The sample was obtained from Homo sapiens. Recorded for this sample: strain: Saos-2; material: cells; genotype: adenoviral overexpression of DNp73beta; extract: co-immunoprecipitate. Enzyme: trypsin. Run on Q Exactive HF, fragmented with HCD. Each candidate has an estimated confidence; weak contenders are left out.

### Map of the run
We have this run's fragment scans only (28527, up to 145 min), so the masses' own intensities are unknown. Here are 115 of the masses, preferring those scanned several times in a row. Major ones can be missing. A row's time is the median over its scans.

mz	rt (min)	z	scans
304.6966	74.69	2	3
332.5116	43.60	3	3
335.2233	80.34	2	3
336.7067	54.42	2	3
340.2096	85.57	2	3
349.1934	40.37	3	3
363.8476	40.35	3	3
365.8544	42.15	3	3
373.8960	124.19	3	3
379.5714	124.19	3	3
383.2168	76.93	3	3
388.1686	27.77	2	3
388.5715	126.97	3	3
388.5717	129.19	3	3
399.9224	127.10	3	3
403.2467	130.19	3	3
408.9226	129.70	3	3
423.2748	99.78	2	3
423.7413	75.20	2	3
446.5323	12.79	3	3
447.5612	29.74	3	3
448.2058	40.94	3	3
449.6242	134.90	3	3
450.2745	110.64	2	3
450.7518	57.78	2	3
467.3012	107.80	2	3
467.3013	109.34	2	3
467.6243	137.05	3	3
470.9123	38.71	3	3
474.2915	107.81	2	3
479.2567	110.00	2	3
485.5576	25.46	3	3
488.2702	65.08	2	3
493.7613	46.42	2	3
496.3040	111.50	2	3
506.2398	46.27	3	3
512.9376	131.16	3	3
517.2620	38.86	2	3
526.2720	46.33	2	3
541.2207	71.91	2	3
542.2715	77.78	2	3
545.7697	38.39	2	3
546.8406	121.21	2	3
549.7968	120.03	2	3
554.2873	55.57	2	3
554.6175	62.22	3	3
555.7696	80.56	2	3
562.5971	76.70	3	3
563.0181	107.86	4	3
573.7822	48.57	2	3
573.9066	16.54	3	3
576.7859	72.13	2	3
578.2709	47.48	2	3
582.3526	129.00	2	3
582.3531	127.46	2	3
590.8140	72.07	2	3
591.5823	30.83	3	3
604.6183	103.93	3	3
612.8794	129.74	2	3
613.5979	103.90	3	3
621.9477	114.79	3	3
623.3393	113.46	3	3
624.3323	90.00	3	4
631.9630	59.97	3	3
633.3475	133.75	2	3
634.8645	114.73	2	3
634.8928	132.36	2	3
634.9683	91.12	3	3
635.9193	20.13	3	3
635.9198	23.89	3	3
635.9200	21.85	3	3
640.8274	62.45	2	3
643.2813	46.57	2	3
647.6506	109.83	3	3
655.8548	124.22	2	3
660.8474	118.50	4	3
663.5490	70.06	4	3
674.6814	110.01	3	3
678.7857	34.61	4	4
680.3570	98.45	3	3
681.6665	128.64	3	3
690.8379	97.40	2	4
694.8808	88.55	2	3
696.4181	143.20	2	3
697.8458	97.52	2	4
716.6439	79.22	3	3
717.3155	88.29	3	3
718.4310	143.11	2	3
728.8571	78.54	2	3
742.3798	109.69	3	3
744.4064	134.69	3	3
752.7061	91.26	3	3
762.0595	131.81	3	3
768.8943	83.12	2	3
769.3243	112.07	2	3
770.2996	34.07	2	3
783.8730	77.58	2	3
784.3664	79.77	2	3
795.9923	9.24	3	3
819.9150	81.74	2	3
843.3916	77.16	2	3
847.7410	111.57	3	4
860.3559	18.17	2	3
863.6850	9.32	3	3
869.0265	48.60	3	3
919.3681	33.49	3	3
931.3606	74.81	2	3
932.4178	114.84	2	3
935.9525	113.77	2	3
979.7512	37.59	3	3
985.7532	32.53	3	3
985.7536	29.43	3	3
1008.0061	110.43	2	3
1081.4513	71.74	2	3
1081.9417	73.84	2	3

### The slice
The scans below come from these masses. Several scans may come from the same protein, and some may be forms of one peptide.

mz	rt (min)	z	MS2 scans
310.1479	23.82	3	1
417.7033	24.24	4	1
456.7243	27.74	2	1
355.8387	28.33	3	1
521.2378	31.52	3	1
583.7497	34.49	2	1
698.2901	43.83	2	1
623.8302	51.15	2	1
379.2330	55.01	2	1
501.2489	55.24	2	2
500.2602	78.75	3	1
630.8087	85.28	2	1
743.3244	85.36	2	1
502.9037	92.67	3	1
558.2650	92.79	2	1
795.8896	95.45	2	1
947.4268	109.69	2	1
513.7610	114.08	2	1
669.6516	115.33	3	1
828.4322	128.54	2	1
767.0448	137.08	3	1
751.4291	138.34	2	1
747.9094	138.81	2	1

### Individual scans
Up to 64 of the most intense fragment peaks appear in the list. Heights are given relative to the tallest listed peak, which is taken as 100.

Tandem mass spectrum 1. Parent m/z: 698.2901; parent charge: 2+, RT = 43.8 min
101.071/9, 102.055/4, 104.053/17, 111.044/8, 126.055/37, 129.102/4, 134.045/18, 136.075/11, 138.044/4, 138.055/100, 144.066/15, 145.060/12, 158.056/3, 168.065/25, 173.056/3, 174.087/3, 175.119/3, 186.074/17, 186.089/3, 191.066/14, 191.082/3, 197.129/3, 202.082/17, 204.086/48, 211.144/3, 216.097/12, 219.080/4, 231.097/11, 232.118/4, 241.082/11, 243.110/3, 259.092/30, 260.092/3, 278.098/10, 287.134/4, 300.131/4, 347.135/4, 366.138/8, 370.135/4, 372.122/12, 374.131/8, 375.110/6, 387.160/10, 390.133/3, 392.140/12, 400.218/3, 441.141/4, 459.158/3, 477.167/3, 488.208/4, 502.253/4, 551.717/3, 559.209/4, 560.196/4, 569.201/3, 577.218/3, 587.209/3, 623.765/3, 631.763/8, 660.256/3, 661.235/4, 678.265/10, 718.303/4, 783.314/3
Likeliest peptide: EEMSQLTGQNSGD
Match probability: 0.99
Other possibilities: none close
From: Keratin, type I cytoskeletal 9 (KRT9, P35527) (or a close relative), a common contaminant
Peak annotations: 259.092 [b2] | 134.045 [y1] | 104.053 [imm. M] | 191.066 [y2] | 392.140 [y4] | 372.122 [b3-18] | 241.082 [b2-18] | 231.097 [a2] | 387.160 [int GQNS] | 678.265 [y7] | 278.098 [y3] | 101.071 [imm. Q] | 374.131 [y4-18] | 375.110 [y4-17] | 287.134 [int TGQ] | 560.196 [y6-17] | 347.135 [int MSQ] | 718.303 [b6] | 300.131 [int GQN] | 661.235 [y7-17] | 559.209 [y6-18] | 102.055 [a1] | 173.056 [y2-18] | 660.256 [y7-18] | 577.218 [y6] | 390.133 [b3] | 400.218 [int QLTG] | 587.209 [b5-18] | 477.167 [b4] | 260.092 [y3-18] | 459.158 [b4-18]

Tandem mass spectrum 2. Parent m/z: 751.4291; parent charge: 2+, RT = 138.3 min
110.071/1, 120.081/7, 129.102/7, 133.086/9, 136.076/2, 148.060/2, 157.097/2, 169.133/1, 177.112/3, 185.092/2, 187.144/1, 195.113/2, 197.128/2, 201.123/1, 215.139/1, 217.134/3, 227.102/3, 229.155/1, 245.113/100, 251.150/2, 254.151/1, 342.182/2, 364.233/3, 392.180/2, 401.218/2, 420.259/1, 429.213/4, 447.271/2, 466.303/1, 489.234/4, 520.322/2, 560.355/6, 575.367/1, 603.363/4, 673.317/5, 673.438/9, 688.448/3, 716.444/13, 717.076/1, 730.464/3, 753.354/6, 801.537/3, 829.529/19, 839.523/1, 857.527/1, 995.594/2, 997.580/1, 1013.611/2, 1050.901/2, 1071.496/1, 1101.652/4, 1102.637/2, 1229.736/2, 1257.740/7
Likeliest peptide: GVPVLHLIPSPFPE
Match probability: 0.90
Other possibilities: none close
From: Glutaminyl-peptide cyclotransferase (QPCT, Q16769)
Peak annotations: 245.113 [y2] | 829.529 [b8] | 716.444 [b7] | 673.438 [int PVLHLI] | 120.081 [imm. F] | 129.102 [a2] | 1257.740 [b12] | 560.355 [int PVLHL] | 673.317 [y6] | 603.363 [b6] | 489.234 [y4] | 429.213 [int PSPF] | 364.233 [int LHL] | 801.537 [a8] | 227.102 [y2-18] | 688.448 [a7] | 447.271 [int PVLH] | 251.150 [int LH] | 148.060 [y1] | 392.180 [y3] | 995.594 [b10-18] | 342.182 [int PFP] | 197.128 [int VP] | 1013.611 [b10] | 1229.736 [a12] | 157.097 [b2] | 185.092 [int PS] | 110.071 [imm. H] | 169.133 [int VP-28] | 254.151 [b3] | 575.367 [a6] | 466.303 [b5]

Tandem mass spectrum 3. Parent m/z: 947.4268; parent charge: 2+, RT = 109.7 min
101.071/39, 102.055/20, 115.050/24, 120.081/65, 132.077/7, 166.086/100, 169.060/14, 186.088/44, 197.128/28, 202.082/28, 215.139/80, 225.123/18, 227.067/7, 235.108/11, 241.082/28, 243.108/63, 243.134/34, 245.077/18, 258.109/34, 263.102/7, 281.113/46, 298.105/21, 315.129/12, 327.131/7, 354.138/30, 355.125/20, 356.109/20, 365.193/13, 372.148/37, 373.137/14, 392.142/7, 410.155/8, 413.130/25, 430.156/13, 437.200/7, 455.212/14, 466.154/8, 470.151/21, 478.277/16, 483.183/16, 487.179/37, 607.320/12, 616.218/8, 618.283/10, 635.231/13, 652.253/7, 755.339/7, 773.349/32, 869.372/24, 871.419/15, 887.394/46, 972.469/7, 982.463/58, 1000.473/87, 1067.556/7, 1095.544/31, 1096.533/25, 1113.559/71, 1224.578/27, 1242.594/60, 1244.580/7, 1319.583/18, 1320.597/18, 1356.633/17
Likeliest peptide: EIETYHNLLEGGQEDF
Match probability: 0.99
Other possibilities: none close
From: Keratin, type I cytoskeletal 9 (KRT9, P35527) (or a close relative), a common contaminant
Peak annotations: 166.086 [y1] | 1000.473 [b8] | 215.139 [a2] | 1113.559 [b9] | 120.081 [imm. F] | 243.108 [int GGQ] | 1242.594 [b10] | 982.463 [b8-18] | 887.394 [b7] | 281.113 [y2] | 186.088 [int GQ] | 101.071 [imm. Q] | 372.148 [int EGGQ] | 258.109 [int QE] | 243.134 [b2] | 773.349 [b6] | 1095.544 [b9-18] | 1224.578 [b10-18] | 1096.533 [b9-17] | 115.050 [int GG] | 869.372 [b7-18] | 102.055 [a1] | 355.125 [int QED-18] | 225.123 [b2-18] | 245.077 [int ED] | 1356.633 [b12] | 478.277 [int HNLL] | 373.137 [int QED] | 455.212 [b4-18] | 430.156 [int GQED] | 635.231 [y6-17] | 365.193 [int HNL] | 315.129 [int GQE] | 618.283 [b5-18] | 410.155 [y3] | 652.253 [y6] | 227.067 [int ED-18] | 392.142 [y3-18] | 755.339 [b6-18] | 263.102 [y2-18]

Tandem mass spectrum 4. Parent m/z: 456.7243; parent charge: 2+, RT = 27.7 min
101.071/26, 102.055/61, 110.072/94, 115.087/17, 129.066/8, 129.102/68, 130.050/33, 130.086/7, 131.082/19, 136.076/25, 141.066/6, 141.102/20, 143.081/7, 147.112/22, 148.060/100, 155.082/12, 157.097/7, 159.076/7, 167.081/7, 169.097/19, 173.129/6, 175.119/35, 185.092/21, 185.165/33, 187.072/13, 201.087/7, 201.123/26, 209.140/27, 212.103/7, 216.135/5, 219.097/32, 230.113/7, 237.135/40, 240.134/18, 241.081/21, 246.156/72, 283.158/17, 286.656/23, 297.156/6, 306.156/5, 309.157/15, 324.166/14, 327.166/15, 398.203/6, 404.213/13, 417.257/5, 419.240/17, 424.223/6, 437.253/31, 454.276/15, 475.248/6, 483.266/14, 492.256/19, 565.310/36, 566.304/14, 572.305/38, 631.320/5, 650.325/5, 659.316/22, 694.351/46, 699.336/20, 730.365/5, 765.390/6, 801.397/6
Likeliest peptide: HVSIQEAE
Match probability: 0.99
Other possibilities: none close
From: Ras-related protein Rab-21 (RAB21, Q9UL25)
Peak annotations: 148.060 [y1] | 110.072 [imm. H] | 102.055 [imm. E] | 694.351 [b6] | 237.135 [b2] | 565.310 [b5] | 130.050 [y1-18] | 219.097 [y2] | 437.253 [b4] | 209.140 [a2] | 101.071 [imm. Q] | 283.158 [b5^2] | 419.240 [b4-18] | 324.166 [b3] | 201.087 [y2-18] | 765.390 [b7] | 306.156 [b3-18]

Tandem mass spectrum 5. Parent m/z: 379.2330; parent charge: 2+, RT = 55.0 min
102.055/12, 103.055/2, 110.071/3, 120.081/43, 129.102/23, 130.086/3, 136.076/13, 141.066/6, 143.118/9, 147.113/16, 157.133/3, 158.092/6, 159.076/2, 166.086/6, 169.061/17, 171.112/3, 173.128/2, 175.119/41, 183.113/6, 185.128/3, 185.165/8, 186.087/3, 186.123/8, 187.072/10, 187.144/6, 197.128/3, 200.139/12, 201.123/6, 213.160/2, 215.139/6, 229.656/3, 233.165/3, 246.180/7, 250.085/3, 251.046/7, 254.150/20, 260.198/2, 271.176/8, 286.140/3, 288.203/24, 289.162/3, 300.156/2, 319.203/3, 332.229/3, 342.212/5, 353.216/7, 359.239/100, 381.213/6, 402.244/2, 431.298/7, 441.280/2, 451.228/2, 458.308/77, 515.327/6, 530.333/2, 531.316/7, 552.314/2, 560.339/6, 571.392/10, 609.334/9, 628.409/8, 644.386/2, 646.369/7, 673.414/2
Likeliest peptide: EGIVALR
Match probability: 0.95
Other possibilities: none close
From: T-complex protein 1 subunit zeta (CCT6A, P40227)
Peak annotations: 359.239 [y3] | 458.308 [y4] | 175.119 [y1] | 288.203 [y2] | 169.061 [b2-18] | 102.055 [a1] | 571.392 [y5] | 187.072 [b2] | 143.118 [int GI-28] | 271.176 [y2-17] | 185.165 [int IV-28] | 628.409 [y6] | 158.092 [y1-17] | 381.213 [b4-18] | 342.212 [y3-17] | 185.128 [int AL] | 229.656 [y4^2] | 171.112 [int GI] | 157.133 [int AL-28] | 159.076 [a2] | 213.160 [int IV] | 441.280 [y4-17] | 300.156 [b3]

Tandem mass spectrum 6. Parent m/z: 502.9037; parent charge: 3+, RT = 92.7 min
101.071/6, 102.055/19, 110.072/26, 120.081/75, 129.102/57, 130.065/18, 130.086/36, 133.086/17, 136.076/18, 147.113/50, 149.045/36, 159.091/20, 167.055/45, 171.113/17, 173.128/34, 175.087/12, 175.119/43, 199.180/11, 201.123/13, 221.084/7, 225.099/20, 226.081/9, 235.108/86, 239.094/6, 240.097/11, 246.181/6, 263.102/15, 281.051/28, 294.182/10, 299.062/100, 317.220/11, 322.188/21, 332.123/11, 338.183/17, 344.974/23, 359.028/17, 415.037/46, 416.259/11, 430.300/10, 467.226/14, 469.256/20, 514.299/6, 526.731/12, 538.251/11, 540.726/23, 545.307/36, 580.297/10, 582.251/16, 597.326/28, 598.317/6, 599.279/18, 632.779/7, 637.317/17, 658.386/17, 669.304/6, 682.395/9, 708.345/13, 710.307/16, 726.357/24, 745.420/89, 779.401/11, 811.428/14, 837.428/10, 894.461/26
Likeliest peptide: SHIEDQAEQFFR
Match probability: 0.99
Other possibilities: none close
From: GPI-anchor transamidase (PIGK, Q92643)
Peak annotations: 120.081 [imm. F] | 175.119 [y1] | 110.072 [imm. H] | 726.357 [y5] | 322.188 [y2] | 469.256 [y3] | 225.099 [b2] | 102.055 [imm. E] | 338.183 [b3] | 710.307 [b6] | 582.251 [b5] | 467.226 [b4] | 708.345 [y5-18] | 580.297 [y4-17] | 101.071 [imm. Q]

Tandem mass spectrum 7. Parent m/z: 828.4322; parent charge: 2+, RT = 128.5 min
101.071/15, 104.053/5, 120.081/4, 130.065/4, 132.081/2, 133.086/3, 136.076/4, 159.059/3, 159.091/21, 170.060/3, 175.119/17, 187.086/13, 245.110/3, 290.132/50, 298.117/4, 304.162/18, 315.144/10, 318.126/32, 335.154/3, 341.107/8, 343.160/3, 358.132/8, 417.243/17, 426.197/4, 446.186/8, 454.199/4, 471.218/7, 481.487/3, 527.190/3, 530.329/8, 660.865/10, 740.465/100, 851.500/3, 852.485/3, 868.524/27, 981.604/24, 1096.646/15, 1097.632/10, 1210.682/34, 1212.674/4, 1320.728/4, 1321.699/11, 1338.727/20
Likeliest peptide: MWQNDLQPLLIER
Match probability: 0.99
Other possibilities: none close
From: Glutaminyl-peptide cyclotransferase (QPCT, Q16769)
Peak annotations: 740.465 [y6] | 290.132 [a2] | 1210.682 [y10] | 318.126 [b2] | 868.524 [y7] | 981.604 [y8] | 159.091 [imm. W] | 1338.727 [y11] | 304.162 [y2] | 417.243 [y3] | 175.119 [y1] | 101.071 [imm. Q] | 1096.646 [y9] | 1321.699 [y11-17] | 660.865 [y11-18^2] | 315.144 [int WQ] | 358.132 [int QND] | 446.186 [b3] | 530.329 [y4] | 471.218 [int QNDL] | 104.053 [imm. M] | 1320.728 [y11-18] | 851.500 [y7-17] | 343.160 [int NDL]

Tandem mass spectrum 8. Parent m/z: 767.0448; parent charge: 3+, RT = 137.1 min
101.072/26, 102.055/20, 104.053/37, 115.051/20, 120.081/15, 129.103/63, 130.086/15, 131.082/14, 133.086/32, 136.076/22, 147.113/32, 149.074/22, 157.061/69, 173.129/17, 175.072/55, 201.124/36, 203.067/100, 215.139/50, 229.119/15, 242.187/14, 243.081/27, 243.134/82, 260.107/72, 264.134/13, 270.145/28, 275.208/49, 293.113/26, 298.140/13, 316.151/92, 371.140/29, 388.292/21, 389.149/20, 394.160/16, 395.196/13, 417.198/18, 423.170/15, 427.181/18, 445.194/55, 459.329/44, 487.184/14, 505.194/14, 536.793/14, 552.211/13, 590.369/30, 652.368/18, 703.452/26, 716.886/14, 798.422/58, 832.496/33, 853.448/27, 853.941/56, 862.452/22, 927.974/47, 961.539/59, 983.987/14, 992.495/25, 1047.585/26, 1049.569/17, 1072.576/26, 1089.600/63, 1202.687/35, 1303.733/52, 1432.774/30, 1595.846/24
Likeliest peptide: SDLEMQYETLQEELMALKK
Match probability: 0.99
Other possibilities: none close
From: Keratin, type I cytoskeletal 9 (KRT9, P35527) (or a close relative), a common contaminant
Peak annotations: 203.067 [b2] | 316.151 [b3] | 243.134 [int LE] | 260.107 [int MQ] | 1089.600 [y9] | 129.103 [y1-18] | 961.539 [y8] | 798.422 [y13^2] | 853.941 [y14-17^2] | 445.194 [b4] | 175.072 [a2] | 1303.733 [y11] | 215.139 [int TL] | 275.208 [y2] | 927.974 [y15^2] | 459.329 [y4] | 104.053 [imm. M] | 201.124 [int DL-28] | 1202.687 [y10] | 832.496 [y7] | 147.113 [y1] | 590.369 [y5] | 1432.774 [y12] | 371.140 [int EMQ-18] | 853.448 [y14-18^2] | 293.113 [int YE] | 101.072 [imm. Q] | 1072.576 [y9-17] | 703.452 [y6] | 992.495 [y16^2] | 1595.846 [y13] | 136.076 [imm. Y] | 862.452 [y14^2] | 388.292 [y3] | 102.055 [imm. E] | 389.149 [int EMQ] | 652.368 [y11^2] | 417.198 [a4] | 427.181 [b4-18] | 394.160 [int YET] | 229.119 [int DL] | 423.170 [int MQY] | 130.086 [y1-17] | 536.793 [y9-17^2] | 242.187 [int LK] | 983.987 [y16-17^2] | 716.886 [y12^2] | 298.140 [b3-18] | 552.211 [int EMQY]

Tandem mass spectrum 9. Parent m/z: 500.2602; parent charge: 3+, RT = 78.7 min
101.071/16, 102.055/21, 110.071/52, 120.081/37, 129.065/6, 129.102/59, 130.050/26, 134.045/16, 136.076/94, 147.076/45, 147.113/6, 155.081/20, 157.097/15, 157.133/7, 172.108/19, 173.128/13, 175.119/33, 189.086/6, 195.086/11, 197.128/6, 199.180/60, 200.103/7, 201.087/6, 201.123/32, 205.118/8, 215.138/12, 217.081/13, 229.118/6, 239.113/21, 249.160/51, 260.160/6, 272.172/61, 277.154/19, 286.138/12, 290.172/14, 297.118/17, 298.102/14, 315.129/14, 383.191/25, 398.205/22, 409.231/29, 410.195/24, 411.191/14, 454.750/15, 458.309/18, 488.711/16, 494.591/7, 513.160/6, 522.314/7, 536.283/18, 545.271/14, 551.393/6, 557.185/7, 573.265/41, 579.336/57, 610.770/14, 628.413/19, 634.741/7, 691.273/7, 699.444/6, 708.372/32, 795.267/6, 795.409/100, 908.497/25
Likeliest peptide: QADLYISEGLHPR
Match probability: 0.99
Other possibilities: none close
From: T-complex protein 1 subunit zeta (CCT6A, P40227) (or a close relative)
Peak annotations: 795.409 [y7] | 136.076 [imm. Y] | 272.172 [y2] | 579.336 [y5] | 110.071 [imm. H] | 249.160 [int LY-28] | 573.265 [b5-18] | 175.119 [y1] | 201.123 [int IS] | 708.372 [y6] | 409.231 [y3] | 908.497 [y8] | 398.205 [y7^2] | 102.055 [imm. E] | 277.154 [int LY] | 172.108 [a2] | 536.283 [y9^2] | 297.118 [b3-18] | 101.071 [a1] | 454.750 [y8^2] | 298.102 [b3-17] | 315.129 [b3] | 411.191 [b4-17] | 290.172 [y5^2] | 173.128 [int IS-28] | 217.081 [int SE] | 205.118 [y3^2] | 522.314 [y4] | 200.103 [b2] | 189.086 [int SE-28] | 229.118 [int DL]

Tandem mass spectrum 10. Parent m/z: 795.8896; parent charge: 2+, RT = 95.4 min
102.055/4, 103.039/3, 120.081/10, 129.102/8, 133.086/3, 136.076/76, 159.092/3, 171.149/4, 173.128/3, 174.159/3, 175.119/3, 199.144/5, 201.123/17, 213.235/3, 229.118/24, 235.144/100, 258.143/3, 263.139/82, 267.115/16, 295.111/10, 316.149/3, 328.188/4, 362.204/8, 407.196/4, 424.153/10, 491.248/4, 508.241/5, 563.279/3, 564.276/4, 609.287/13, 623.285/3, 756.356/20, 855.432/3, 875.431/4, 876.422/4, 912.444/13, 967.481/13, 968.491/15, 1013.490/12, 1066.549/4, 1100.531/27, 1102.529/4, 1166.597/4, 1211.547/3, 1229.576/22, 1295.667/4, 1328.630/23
Likeliest peptide: YVVESTGVFTTMEK
Match probability: 0.99
Other possibilities: none close
From: Glyceraldehyde-3-phosphate dehydrogenase (GAPDH, P04406)
Peak annotations: 235.144 [a2] | 263.139 [b2] | 136.076 [imm. Y] | 1100.531 [y10] | 229.118 [int VE] | 1328.630 [y12] | 1229.576 [y11] | 756.356 [y6] | 201.123 [int VE-28] | 912.444 [y8] | 609.287 [y5] | 1013.490 [y9] | 120.081 [imm. F] | 129.102 [y1-18] | 362.204 [b3] | 508.241 [y4] | 199.144 [int VV] | 491.248 [b4] | 102.055 [imm. E] | 328.188 [int VVE] | 407.196 [y3] | 171.149 [int VV-28] | 855.432 [y7] | 1211.547 [y11-18] | 258.143 [y2-18] | 316.149 [int VES]

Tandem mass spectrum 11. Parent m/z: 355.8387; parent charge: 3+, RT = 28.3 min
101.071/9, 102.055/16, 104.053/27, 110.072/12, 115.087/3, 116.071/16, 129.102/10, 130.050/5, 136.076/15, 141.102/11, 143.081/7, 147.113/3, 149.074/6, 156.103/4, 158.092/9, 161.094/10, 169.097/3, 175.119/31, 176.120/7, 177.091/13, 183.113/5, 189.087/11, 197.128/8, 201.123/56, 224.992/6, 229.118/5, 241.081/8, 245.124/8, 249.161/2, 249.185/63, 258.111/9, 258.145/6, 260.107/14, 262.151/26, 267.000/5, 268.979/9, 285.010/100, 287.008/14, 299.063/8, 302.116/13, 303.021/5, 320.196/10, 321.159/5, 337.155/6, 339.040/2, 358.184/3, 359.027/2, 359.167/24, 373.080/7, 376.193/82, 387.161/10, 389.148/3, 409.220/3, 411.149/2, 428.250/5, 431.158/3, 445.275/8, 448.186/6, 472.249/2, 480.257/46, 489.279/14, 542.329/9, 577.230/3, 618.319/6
Likeliest peptide: STMQELNSR
Match probability: 0.99
Other possibilities: none close
From: Keratin, type I cytoskeletal 9 (KRT9, P35527) (or a close relative), a common contaminant
Peak annotations: 376.193 [y3] | 175.119 [y1] | 104.053 [imm. M] | 262.151 [y2] | 359.167 [y3-17] | 102.055 [imm. E] | 489.279 [y4] | 302.116 [b3-18] | 189.087 [b2] | 161.094 [a2] | 101.071 [imm. Q] | 158.092 [y1-17] | 245.124 [y2-17] | 618.319 [y5] | 448.186 [b4] | 577.230 [b5] | 389.148 [int MQE] | 358.184 [y3-18] | 431.158 [b4-17] | 472.249 [y4-17]

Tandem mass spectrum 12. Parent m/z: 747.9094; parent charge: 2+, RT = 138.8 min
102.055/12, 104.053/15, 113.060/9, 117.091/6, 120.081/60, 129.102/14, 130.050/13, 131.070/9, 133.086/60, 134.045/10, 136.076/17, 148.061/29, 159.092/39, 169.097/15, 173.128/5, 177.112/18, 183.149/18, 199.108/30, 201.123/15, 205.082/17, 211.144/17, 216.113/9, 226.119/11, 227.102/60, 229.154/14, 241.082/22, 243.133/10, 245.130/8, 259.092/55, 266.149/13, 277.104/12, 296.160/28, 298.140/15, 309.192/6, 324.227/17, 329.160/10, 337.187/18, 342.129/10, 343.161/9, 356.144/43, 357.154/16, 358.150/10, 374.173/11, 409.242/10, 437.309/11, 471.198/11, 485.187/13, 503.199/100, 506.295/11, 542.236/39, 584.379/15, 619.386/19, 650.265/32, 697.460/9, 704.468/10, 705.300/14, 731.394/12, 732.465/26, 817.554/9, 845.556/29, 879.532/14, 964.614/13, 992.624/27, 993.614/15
Likeliest peptide: LPPTPLLLFPEEE
Match probability: 0.99
Other possibilities: none close
From: Lipid droplet-regulating VLDL assembly factor AUP1 (AUP1, Q9Y679)
Peak annotations: 503.199 [y4] | 120.081 [imm. F] | 259.092 [y2-18] | 356.144 [int PEE] | 650.265 [y5] | 148.061 [y1] | 845.556 [b8] | 296.160 [int PPT] | 992.624 [b9] | 732.465 [b7] | 619.386 [b6] | 183.149 [a2] | 324.227 [int PLL] | 211.144 [b2] | 584.379 [int PLLLF] | 485.187 [y4-18] | 130.050 [y1-18] | 102.055 [imm. E] | 277.104 [y2] | 437.309 [int PLLL] | 374.173 [int FPE] | 506.295 [b5] | 704.468 [a7] | 409.242 [b4] | 817.554 [a8]

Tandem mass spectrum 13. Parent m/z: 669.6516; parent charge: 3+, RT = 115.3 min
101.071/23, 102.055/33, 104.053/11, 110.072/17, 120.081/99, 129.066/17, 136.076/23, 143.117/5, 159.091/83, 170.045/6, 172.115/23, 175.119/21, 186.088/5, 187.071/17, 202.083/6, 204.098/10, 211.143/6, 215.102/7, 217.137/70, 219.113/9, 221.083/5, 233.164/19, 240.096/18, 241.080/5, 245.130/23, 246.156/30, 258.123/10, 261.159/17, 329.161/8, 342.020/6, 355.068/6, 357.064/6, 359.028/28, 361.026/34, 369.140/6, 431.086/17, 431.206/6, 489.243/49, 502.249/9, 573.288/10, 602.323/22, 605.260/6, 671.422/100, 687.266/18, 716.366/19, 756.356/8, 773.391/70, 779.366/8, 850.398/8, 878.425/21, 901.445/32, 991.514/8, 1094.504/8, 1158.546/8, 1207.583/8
Likeliest peptide: MLWAAFEEQQGNINEAR
Match probability: 0.99
Other possibilities: none close
From: Pre-mRNA-processing factor 39 (PRPF39, Q86UA1)
Peak annotations: 120.081 [imm. F] | 159.091 [imm. W] | 217.137 [a2] | 773.391 [y7] | 489.243 [y4] | 102.055 [imm. E] | 901.445 [y8] | 246.156 [y2] | 101.071 [imm. Q] | 245.130 [b2] | 602.323 [y5] | 175.119 [y1] | 716.366 [y6] | 104.053 [imm. M] | 573.288 [b5] | 258.123 [int WA] | 502.249 [b4] | 219.113 [int AF] | 329.161 [int WAA] | 756.356 [y7-17] | 1158.546 [y10] | 431.206 [b3] | 186.088 [int QG]

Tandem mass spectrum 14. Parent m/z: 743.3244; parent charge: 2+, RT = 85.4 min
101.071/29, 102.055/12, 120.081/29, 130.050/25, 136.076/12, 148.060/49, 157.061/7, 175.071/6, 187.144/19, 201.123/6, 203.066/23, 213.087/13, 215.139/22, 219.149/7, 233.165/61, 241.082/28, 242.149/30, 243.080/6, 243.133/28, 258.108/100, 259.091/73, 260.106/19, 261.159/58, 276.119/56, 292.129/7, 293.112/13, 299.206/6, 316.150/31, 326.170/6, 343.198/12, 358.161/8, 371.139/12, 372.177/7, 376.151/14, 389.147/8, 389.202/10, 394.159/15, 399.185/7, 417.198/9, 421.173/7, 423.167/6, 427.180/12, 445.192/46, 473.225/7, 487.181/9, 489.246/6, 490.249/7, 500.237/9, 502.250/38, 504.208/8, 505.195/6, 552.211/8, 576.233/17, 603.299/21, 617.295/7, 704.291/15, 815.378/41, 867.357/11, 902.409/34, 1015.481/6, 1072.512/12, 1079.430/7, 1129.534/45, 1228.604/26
Relative to scan 8, this peptide measures about 813.48 Da lighter. Recurring here: scan 8's b2, b3 and b4. Shifted by that mass: scan 8's y8 to 148.060 (y1 here), y9 to 276.119 (y2 here), y10 to 389.202 (y3 here), y11 to 490.249 (y4 here).
Likeliest peptide: SDLEMQYETLQE
Match probability: 0.99
Other possibilities: none close
From: Keratin, type I cytoskeletal 9 (KRT9, P35527) (or a close relative), a common contaminant
Peak annotations: 258.108 [y2-18] | 259.091 [y2-17] | 276.119 [y2] | 148.060 [y1] | 445.192 [b4] | 316.150 [b3] | 101.071 [imm. Q] | 130.050 [y1-18] | 203.066 [b2] | 576.233 [b5] | 394.159 [int YET] | 704.291 [b6] | 376.151 [int YET-18] | 371.139 [int EMQ-18] | 427.180 [b4-18] | 343.198 [int TLQ] | 136.076 [imm. Y] | 102.055 [imm. E] | 867.357 [b7] | 389.202 [y3] | 417.198 [a4] | 358.161 [int DLE] | 389.147 [int EMQ] | 552.211 [int EMQY] | 372.177 [y3-17] | 421.173 [int QYE] | 473.225 [y4-17] | 1079.430 [b9-18] | 490.249 [y4] | 423.167 [int MQY] | 175.071 [a2]

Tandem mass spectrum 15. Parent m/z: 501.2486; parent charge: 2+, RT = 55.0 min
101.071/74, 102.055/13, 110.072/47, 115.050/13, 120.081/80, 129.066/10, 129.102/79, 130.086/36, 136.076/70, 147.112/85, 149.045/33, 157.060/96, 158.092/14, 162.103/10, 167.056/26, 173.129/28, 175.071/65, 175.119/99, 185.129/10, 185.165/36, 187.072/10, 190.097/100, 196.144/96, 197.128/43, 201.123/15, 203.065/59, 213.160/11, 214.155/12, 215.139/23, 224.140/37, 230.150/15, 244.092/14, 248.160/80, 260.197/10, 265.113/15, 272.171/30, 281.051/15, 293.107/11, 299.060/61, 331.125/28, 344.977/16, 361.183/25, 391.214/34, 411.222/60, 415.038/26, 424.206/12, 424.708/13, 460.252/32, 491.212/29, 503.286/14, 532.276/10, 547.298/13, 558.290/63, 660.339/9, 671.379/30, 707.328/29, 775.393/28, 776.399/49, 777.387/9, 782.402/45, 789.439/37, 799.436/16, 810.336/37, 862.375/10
Likeliest peptide: SDQLFYTK
Match probability: 0.99
Other possibilities: none close
From: Procollagen-lysine,2-oxoglutarate 5-dioxygenase 1 (PLOD1, Q02809)
Peak annotations: 147.112 [y1] | 120.081 [imm. F] | 248.160 [y2] | 129.102 [y1-18] | 101.071 [imm. Q] | 136.076 [imm. Y] | 175.071 [a2] | 558.290 [y4] | 411.222 [y3] | 203.065 [b2] | 782.402 [y6-17] | 130.086 [y1-17] | 391.214 [y6-18^2] | 671.379 [y5] | 331.125 [b3] | 799.436 [y6] | 230.150 [y2-18]

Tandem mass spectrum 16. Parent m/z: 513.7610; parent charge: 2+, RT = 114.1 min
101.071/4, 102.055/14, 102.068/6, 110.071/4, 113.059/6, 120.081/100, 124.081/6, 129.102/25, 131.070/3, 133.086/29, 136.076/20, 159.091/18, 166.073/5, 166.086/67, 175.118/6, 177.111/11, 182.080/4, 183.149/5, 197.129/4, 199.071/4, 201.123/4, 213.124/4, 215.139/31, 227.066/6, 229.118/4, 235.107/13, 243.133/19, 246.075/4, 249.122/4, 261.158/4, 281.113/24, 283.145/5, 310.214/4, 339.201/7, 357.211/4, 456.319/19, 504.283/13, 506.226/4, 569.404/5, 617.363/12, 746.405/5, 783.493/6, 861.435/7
Likeliest peptide: KVEFLEDF
Match probability: 0.98
Other possibilities: none close
From: Pre-mRNA-processing factor 39 (PRPF39, Q86UA1)
Peak annotations: 120.081 [imm. F] | 166.086 [y1] | 215.139 [int LE-28] | 281.113 [y2] | 243.133 [int LE] | 102.055 [imm. E] | 504.283 [b4] | 617.363 [b5] | 339.201 [b3-18] | 861.435 [b7] | 746.405 [b6] | 357.211 [b3] | 261.158 [int FL] | 201.123 [int VE-28] | 229.118 [int VE]

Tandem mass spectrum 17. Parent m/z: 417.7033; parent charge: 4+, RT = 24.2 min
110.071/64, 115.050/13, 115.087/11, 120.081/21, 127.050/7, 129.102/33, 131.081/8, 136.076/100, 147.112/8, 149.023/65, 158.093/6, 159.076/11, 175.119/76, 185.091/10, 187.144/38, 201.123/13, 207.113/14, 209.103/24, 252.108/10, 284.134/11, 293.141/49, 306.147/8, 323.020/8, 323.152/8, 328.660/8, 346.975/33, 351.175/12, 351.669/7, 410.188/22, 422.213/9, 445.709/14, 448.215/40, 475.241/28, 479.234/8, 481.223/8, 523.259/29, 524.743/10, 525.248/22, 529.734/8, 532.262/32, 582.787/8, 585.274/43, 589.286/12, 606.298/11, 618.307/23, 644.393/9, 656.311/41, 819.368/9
Likeliest peptide: VNHATPSAAYAHSADR
Match probability: 0.99
Other possibilities: none close
From: Alkaline phosphatase, tissue-nonspecific isozyme (ALPL, P05186)
Peak annotations: 136.076 [imm. Y] | 175.119 [y1] | 110.071 [imm. H] | 293.141 [y5^2] | 585.274 [y5] | 656.311 [y6] | 448.215 [y4] | 523.259 [b5] | 209.103 [int HA] | 410.188 [y7^2] | 445.709 [y8^2] | 351.175 [b3] | 284.134 [y5-18^2] | 159.076 [int SA] | 524.743 [y10^2] | 252.108 [int NH] | 185.091 [int PS] | 819.368 [y7] | 422.213 [b4] | 306.147 [int AAY] | 131.081 [int SA-28] | 328.660 [y6^2] | 481.223 [y9^2] | 158.093 [y1-17]

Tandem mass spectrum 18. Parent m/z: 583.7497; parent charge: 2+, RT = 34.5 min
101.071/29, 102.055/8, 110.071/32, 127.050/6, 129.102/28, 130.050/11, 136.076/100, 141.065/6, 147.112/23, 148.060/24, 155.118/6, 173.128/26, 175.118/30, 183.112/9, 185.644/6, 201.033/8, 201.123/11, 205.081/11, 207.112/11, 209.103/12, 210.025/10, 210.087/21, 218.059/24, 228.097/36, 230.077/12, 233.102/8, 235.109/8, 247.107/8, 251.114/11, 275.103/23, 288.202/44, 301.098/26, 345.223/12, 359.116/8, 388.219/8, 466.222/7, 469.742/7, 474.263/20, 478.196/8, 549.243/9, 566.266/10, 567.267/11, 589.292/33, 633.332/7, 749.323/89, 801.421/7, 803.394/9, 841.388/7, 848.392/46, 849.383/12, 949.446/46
Likeliest peptide: GC[+57.0215]TVC[+57.0215]DEGLR
Match probability: 0.99
Other possibilities: none close
From: Procollagen-lysine,2-oxoglutarate 5-dioxygenase 1 (PLOD1, Q02809)
Peak annotations: 749.323 [y6] | 848.392 [y7] | 949.446 [y8] | 288.202 [y2] | 589.292 [y5] | 175.118 [y1] | 301.098 [b3-18] | 218.059 [b2] | 474.263 [y4] | 345.223 [y3] | 102.055 [imm. E] | 466.222 [y8-18^2]

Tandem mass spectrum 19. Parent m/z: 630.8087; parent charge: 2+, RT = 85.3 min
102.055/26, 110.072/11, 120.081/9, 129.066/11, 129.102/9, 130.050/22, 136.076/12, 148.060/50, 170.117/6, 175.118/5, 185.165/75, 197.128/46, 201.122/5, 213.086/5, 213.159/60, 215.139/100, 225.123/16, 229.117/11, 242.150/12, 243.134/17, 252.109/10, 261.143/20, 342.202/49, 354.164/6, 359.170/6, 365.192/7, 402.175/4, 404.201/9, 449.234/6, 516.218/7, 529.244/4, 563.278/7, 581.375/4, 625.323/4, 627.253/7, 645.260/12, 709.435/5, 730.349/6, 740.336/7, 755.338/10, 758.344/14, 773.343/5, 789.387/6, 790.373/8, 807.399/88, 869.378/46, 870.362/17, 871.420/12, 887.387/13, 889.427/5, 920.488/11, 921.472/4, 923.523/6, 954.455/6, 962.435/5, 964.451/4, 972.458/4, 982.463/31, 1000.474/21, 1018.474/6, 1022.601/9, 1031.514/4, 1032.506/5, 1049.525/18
Compared with scan 3, this peptide measures about 633.24 Da lighter. Recurring here: that scan's b2, b6, b7 and b8.
Likeliest peptide: EIETYHNLLE
Match probability: 0.99
Other possibilities: none close
From: Keratin, type I cytoskeletal 9 (KRT9, P35527) (or a close relative), a common contaminant
Peak annotations: 215.139 [a2] | 148.060 [y1] | 869.378 [b7-18] | 982.463 [b8-18] | 102.055 [a1] | 130.050 [y1-18] | 1000.474 [b8] | 261.143 [y2] | 870.362 [b7-17] | 243.134 [b2] | 225.123 [b2-18] | 887.387 [b7] | 136.076 [imm. Y] | 871.420 [y7-18] | 110.072 [imm. H] | 252.109 [int HN] | 755.338 [b6-18] | 516.218 [int TYHN] | 365.192 [int HNL] | 1018.474 [y8] | 354.164 [b3-18] | 773.343 [b6] | 889.427 [y7] | 402.175 [int TYH] | 625.323 [y5]

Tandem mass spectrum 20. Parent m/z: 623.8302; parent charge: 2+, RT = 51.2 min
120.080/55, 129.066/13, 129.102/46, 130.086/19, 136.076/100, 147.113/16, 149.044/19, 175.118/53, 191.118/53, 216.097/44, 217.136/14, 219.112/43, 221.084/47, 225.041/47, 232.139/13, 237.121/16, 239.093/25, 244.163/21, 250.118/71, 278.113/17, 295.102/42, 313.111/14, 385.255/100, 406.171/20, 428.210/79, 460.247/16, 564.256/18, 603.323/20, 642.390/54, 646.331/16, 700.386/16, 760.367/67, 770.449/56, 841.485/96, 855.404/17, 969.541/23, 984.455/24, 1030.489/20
Likeliest peptide: NYQAQSAVPLR
Match probability: 0.99
Other possibilities: none close
From: Alkaline phosphatase, tissue-nonspecific isozyme (ALPL, P05186)
Peak annotations: 385.255 [y3] | 136.076 [imm. Y] | 841.485 [y8] | 250.118 [a2] | 770.449 [y7] | 642.390 [y6] | 175.118 [y1] | 216.097 [int QS] | 969.541 [y9] | 406.171 [b3] | 278.113 [b2]

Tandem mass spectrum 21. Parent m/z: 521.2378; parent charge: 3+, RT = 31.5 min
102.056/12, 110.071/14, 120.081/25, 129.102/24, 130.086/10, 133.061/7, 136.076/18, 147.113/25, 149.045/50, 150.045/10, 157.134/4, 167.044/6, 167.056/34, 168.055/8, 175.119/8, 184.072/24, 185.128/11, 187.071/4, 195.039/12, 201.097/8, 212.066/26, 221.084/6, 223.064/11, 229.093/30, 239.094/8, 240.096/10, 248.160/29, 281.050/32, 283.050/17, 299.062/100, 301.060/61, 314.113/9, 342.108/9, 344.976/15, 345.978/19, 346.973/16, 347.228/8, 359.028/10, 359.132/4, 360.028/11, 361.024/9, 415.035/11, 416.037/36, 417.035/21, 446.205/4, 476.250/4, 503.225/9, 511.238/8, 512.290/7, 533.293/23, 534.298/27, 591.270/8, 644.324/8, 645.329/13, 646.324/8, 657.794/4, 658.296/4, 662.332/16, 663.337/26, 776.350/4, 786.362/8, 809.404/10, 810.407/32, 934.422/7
Likeliest peptide: LAVDEEENADNNTK
Match probability: 0.90
Other possibilities: none close
From: Transferrin receptor protein 1 (TFRC, P02786)
Peak annotations: 248.160 [y2] | 147.113 [y1] | 129.102 [y1-18] | 102.056 [imm. E] | 185.128 [b2] | 130.086 [y1-17] | 591.270 [y5] | 786.362 [b7] | 157.134 [a2] | 476.250 [y4] | 776.350 [y7]

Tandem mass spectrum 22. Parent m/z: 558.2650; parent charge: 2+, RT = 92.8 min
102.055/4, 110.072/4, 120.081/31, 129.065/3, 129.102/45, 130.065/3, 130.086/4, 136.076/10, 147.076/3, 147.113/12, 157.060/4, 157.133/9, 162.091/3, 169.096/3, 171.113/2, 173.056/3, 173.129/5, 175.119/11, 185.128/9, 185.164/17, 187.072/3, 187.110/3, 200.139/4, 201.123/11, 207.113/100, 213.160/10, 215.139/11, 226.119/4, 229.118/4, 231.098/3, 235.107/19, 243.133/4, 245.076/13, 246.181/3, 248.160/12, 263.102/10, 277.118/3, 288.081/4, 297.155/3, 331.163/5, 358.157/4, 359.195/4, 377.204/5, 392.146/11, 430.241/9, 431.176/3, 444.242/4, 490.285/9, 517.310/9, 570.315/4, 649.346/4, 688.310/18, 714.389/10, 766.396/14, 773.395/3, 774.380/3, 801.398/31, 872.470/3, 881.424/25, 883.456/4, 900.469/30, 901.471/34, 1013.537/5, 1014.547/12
Likeliest peptide: SFDFEIETK
Match probability: 0.90
Other possibilities: none close
From: FACT complex subunit SSRP1 (SSRP1, Q08945)
Peak annotations: 207.113 [a2] | 129.102 [y1-18] | 120.081 [imm. F] | 881.424 [y7] | 235.107 [b2] | 766.396 [y6] | 248.160 [y2] | 147.113 [y1] | 392.146 [int DFE] | 490.285 [y4] | 377.204 [y3] | 359.195 [y3-18] | 130.086 [y1-17] | 102.055 [imm. E]

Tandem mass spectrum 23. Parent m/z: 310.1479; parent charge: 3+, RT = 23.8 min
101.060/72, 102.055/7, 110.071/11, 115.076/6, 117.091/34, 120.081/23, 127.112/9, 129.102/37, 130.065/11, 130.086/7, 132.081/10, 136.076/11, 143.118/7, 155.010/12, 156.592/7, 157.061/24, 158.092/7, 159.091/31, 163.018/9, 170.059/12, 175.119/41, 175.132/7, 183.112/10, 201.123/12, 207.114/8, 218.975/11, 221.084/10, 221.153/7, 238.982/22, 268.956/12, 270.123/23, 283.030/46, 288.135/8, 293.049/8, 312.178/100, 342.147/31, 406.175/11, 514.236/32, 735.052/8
Likeliest peptide: unidentified

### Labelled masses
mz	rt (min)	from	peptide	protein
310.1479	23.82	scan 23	no label	-
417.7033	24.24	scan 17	VNHATPSAAYAHSADR	ALPL
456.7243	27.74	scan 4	HVSIQEAE	RAB21
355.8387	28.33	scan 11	STMQELNSR	KRT9 (or a close relative), a contaminant
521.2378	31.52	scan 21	LAVDEEENADNNTK	TFRC
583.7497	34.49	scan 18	GC[+57.0215]TVC[+57.0215]DEGLR	PLOD1
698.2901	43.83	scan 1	EEMSQLTGQNSGD	KRT9 (or a close relative), a contaminant
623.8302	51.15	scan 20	NYQAQSAVPLR	ALPL
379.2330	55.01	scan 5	EGIVALR	CCT6A
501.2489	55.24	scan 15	SDQLFYTK	PLOD1
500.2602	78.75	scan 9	QADLYISEGLHPR	CCT6A (or a close relative)
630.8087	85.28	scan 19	EIETYHNLLE	KRT9 (or a close relative), a contaminant
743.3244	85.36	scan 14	SDLEMQYETLQE	KRT9 (or a close relative), a contaminant
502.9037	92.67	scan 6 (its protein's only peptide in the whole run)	SHIEDQAEQFFR	PIGK (rests on one peptide)
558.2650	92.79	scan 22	SFDFEIETK	SSRP1
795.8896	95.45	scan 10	YVVESTGVFTTMEK	GAPDH
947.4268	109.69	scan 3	EIETYHNLLEGGQEDF	KRT9 (or a close relative), a contaminant
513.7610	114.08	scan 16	KVEFLEDF	PRPF39
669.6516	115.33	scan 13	MLWAAFEEQQGNINEAR	PRPF39
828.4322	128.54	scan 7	MWQNDLQPLLIER	QPCT
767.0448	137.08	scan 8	SDLEMQYETLQEELMALKK	KRT9 (or a close relative), a contaminant
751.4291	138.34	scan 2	GVPVLHLIPSPFPE	QPCT
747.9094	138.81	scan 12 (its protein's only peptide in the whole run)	LPPTPLLLFPEEE	AUP1 (rests on one peptide)

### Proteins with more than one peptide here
- Scans 1, 3, 8, 11, 14 and 19: 6 peptides of Keratin, type I cytoskeletal 9 (KRT9, P35527), a common contaminant. These scans cover residues 155-163, 272-290, 294-306 and 450-465 of its 623 residues.
- Scans 2 and 7: 2 peptides of Glutaminyl-peptide cyclotransferase (QPCT, Q16769). These scans cover residues 65-77 and 314-327 of its 361 residues.
- Scans 5 and 9: 2 peptides of T-complex protein 1 subunit zeta (CCT6A, P40227). These scans cover residues 105-117 and 308-314 of its 531 residues. 1 of the peptides could also come from a close relative.
- Scans 13 and 16: 2 peptides of Pre-mRNA-processing factor 39 (PRPF39, Q86UA1). These scans cover residues 425-441 and 573-580 of its 669 residues.
- Scans 15 and 18: 2 peptides of Procollagen-lysine,2-oxoglutarate 5-dioxygenase 1 (PLOD1, Q02809). These scans cover residues 178-185 and 266-275 of its 727 residues.
- Scans 17 and 20: 2 peptides of Alkaline phosphatase, tissue-nonspecific isozyme (ALPL, P05186). These scans cover residues 169-184 and 440-450 of its 524 residues.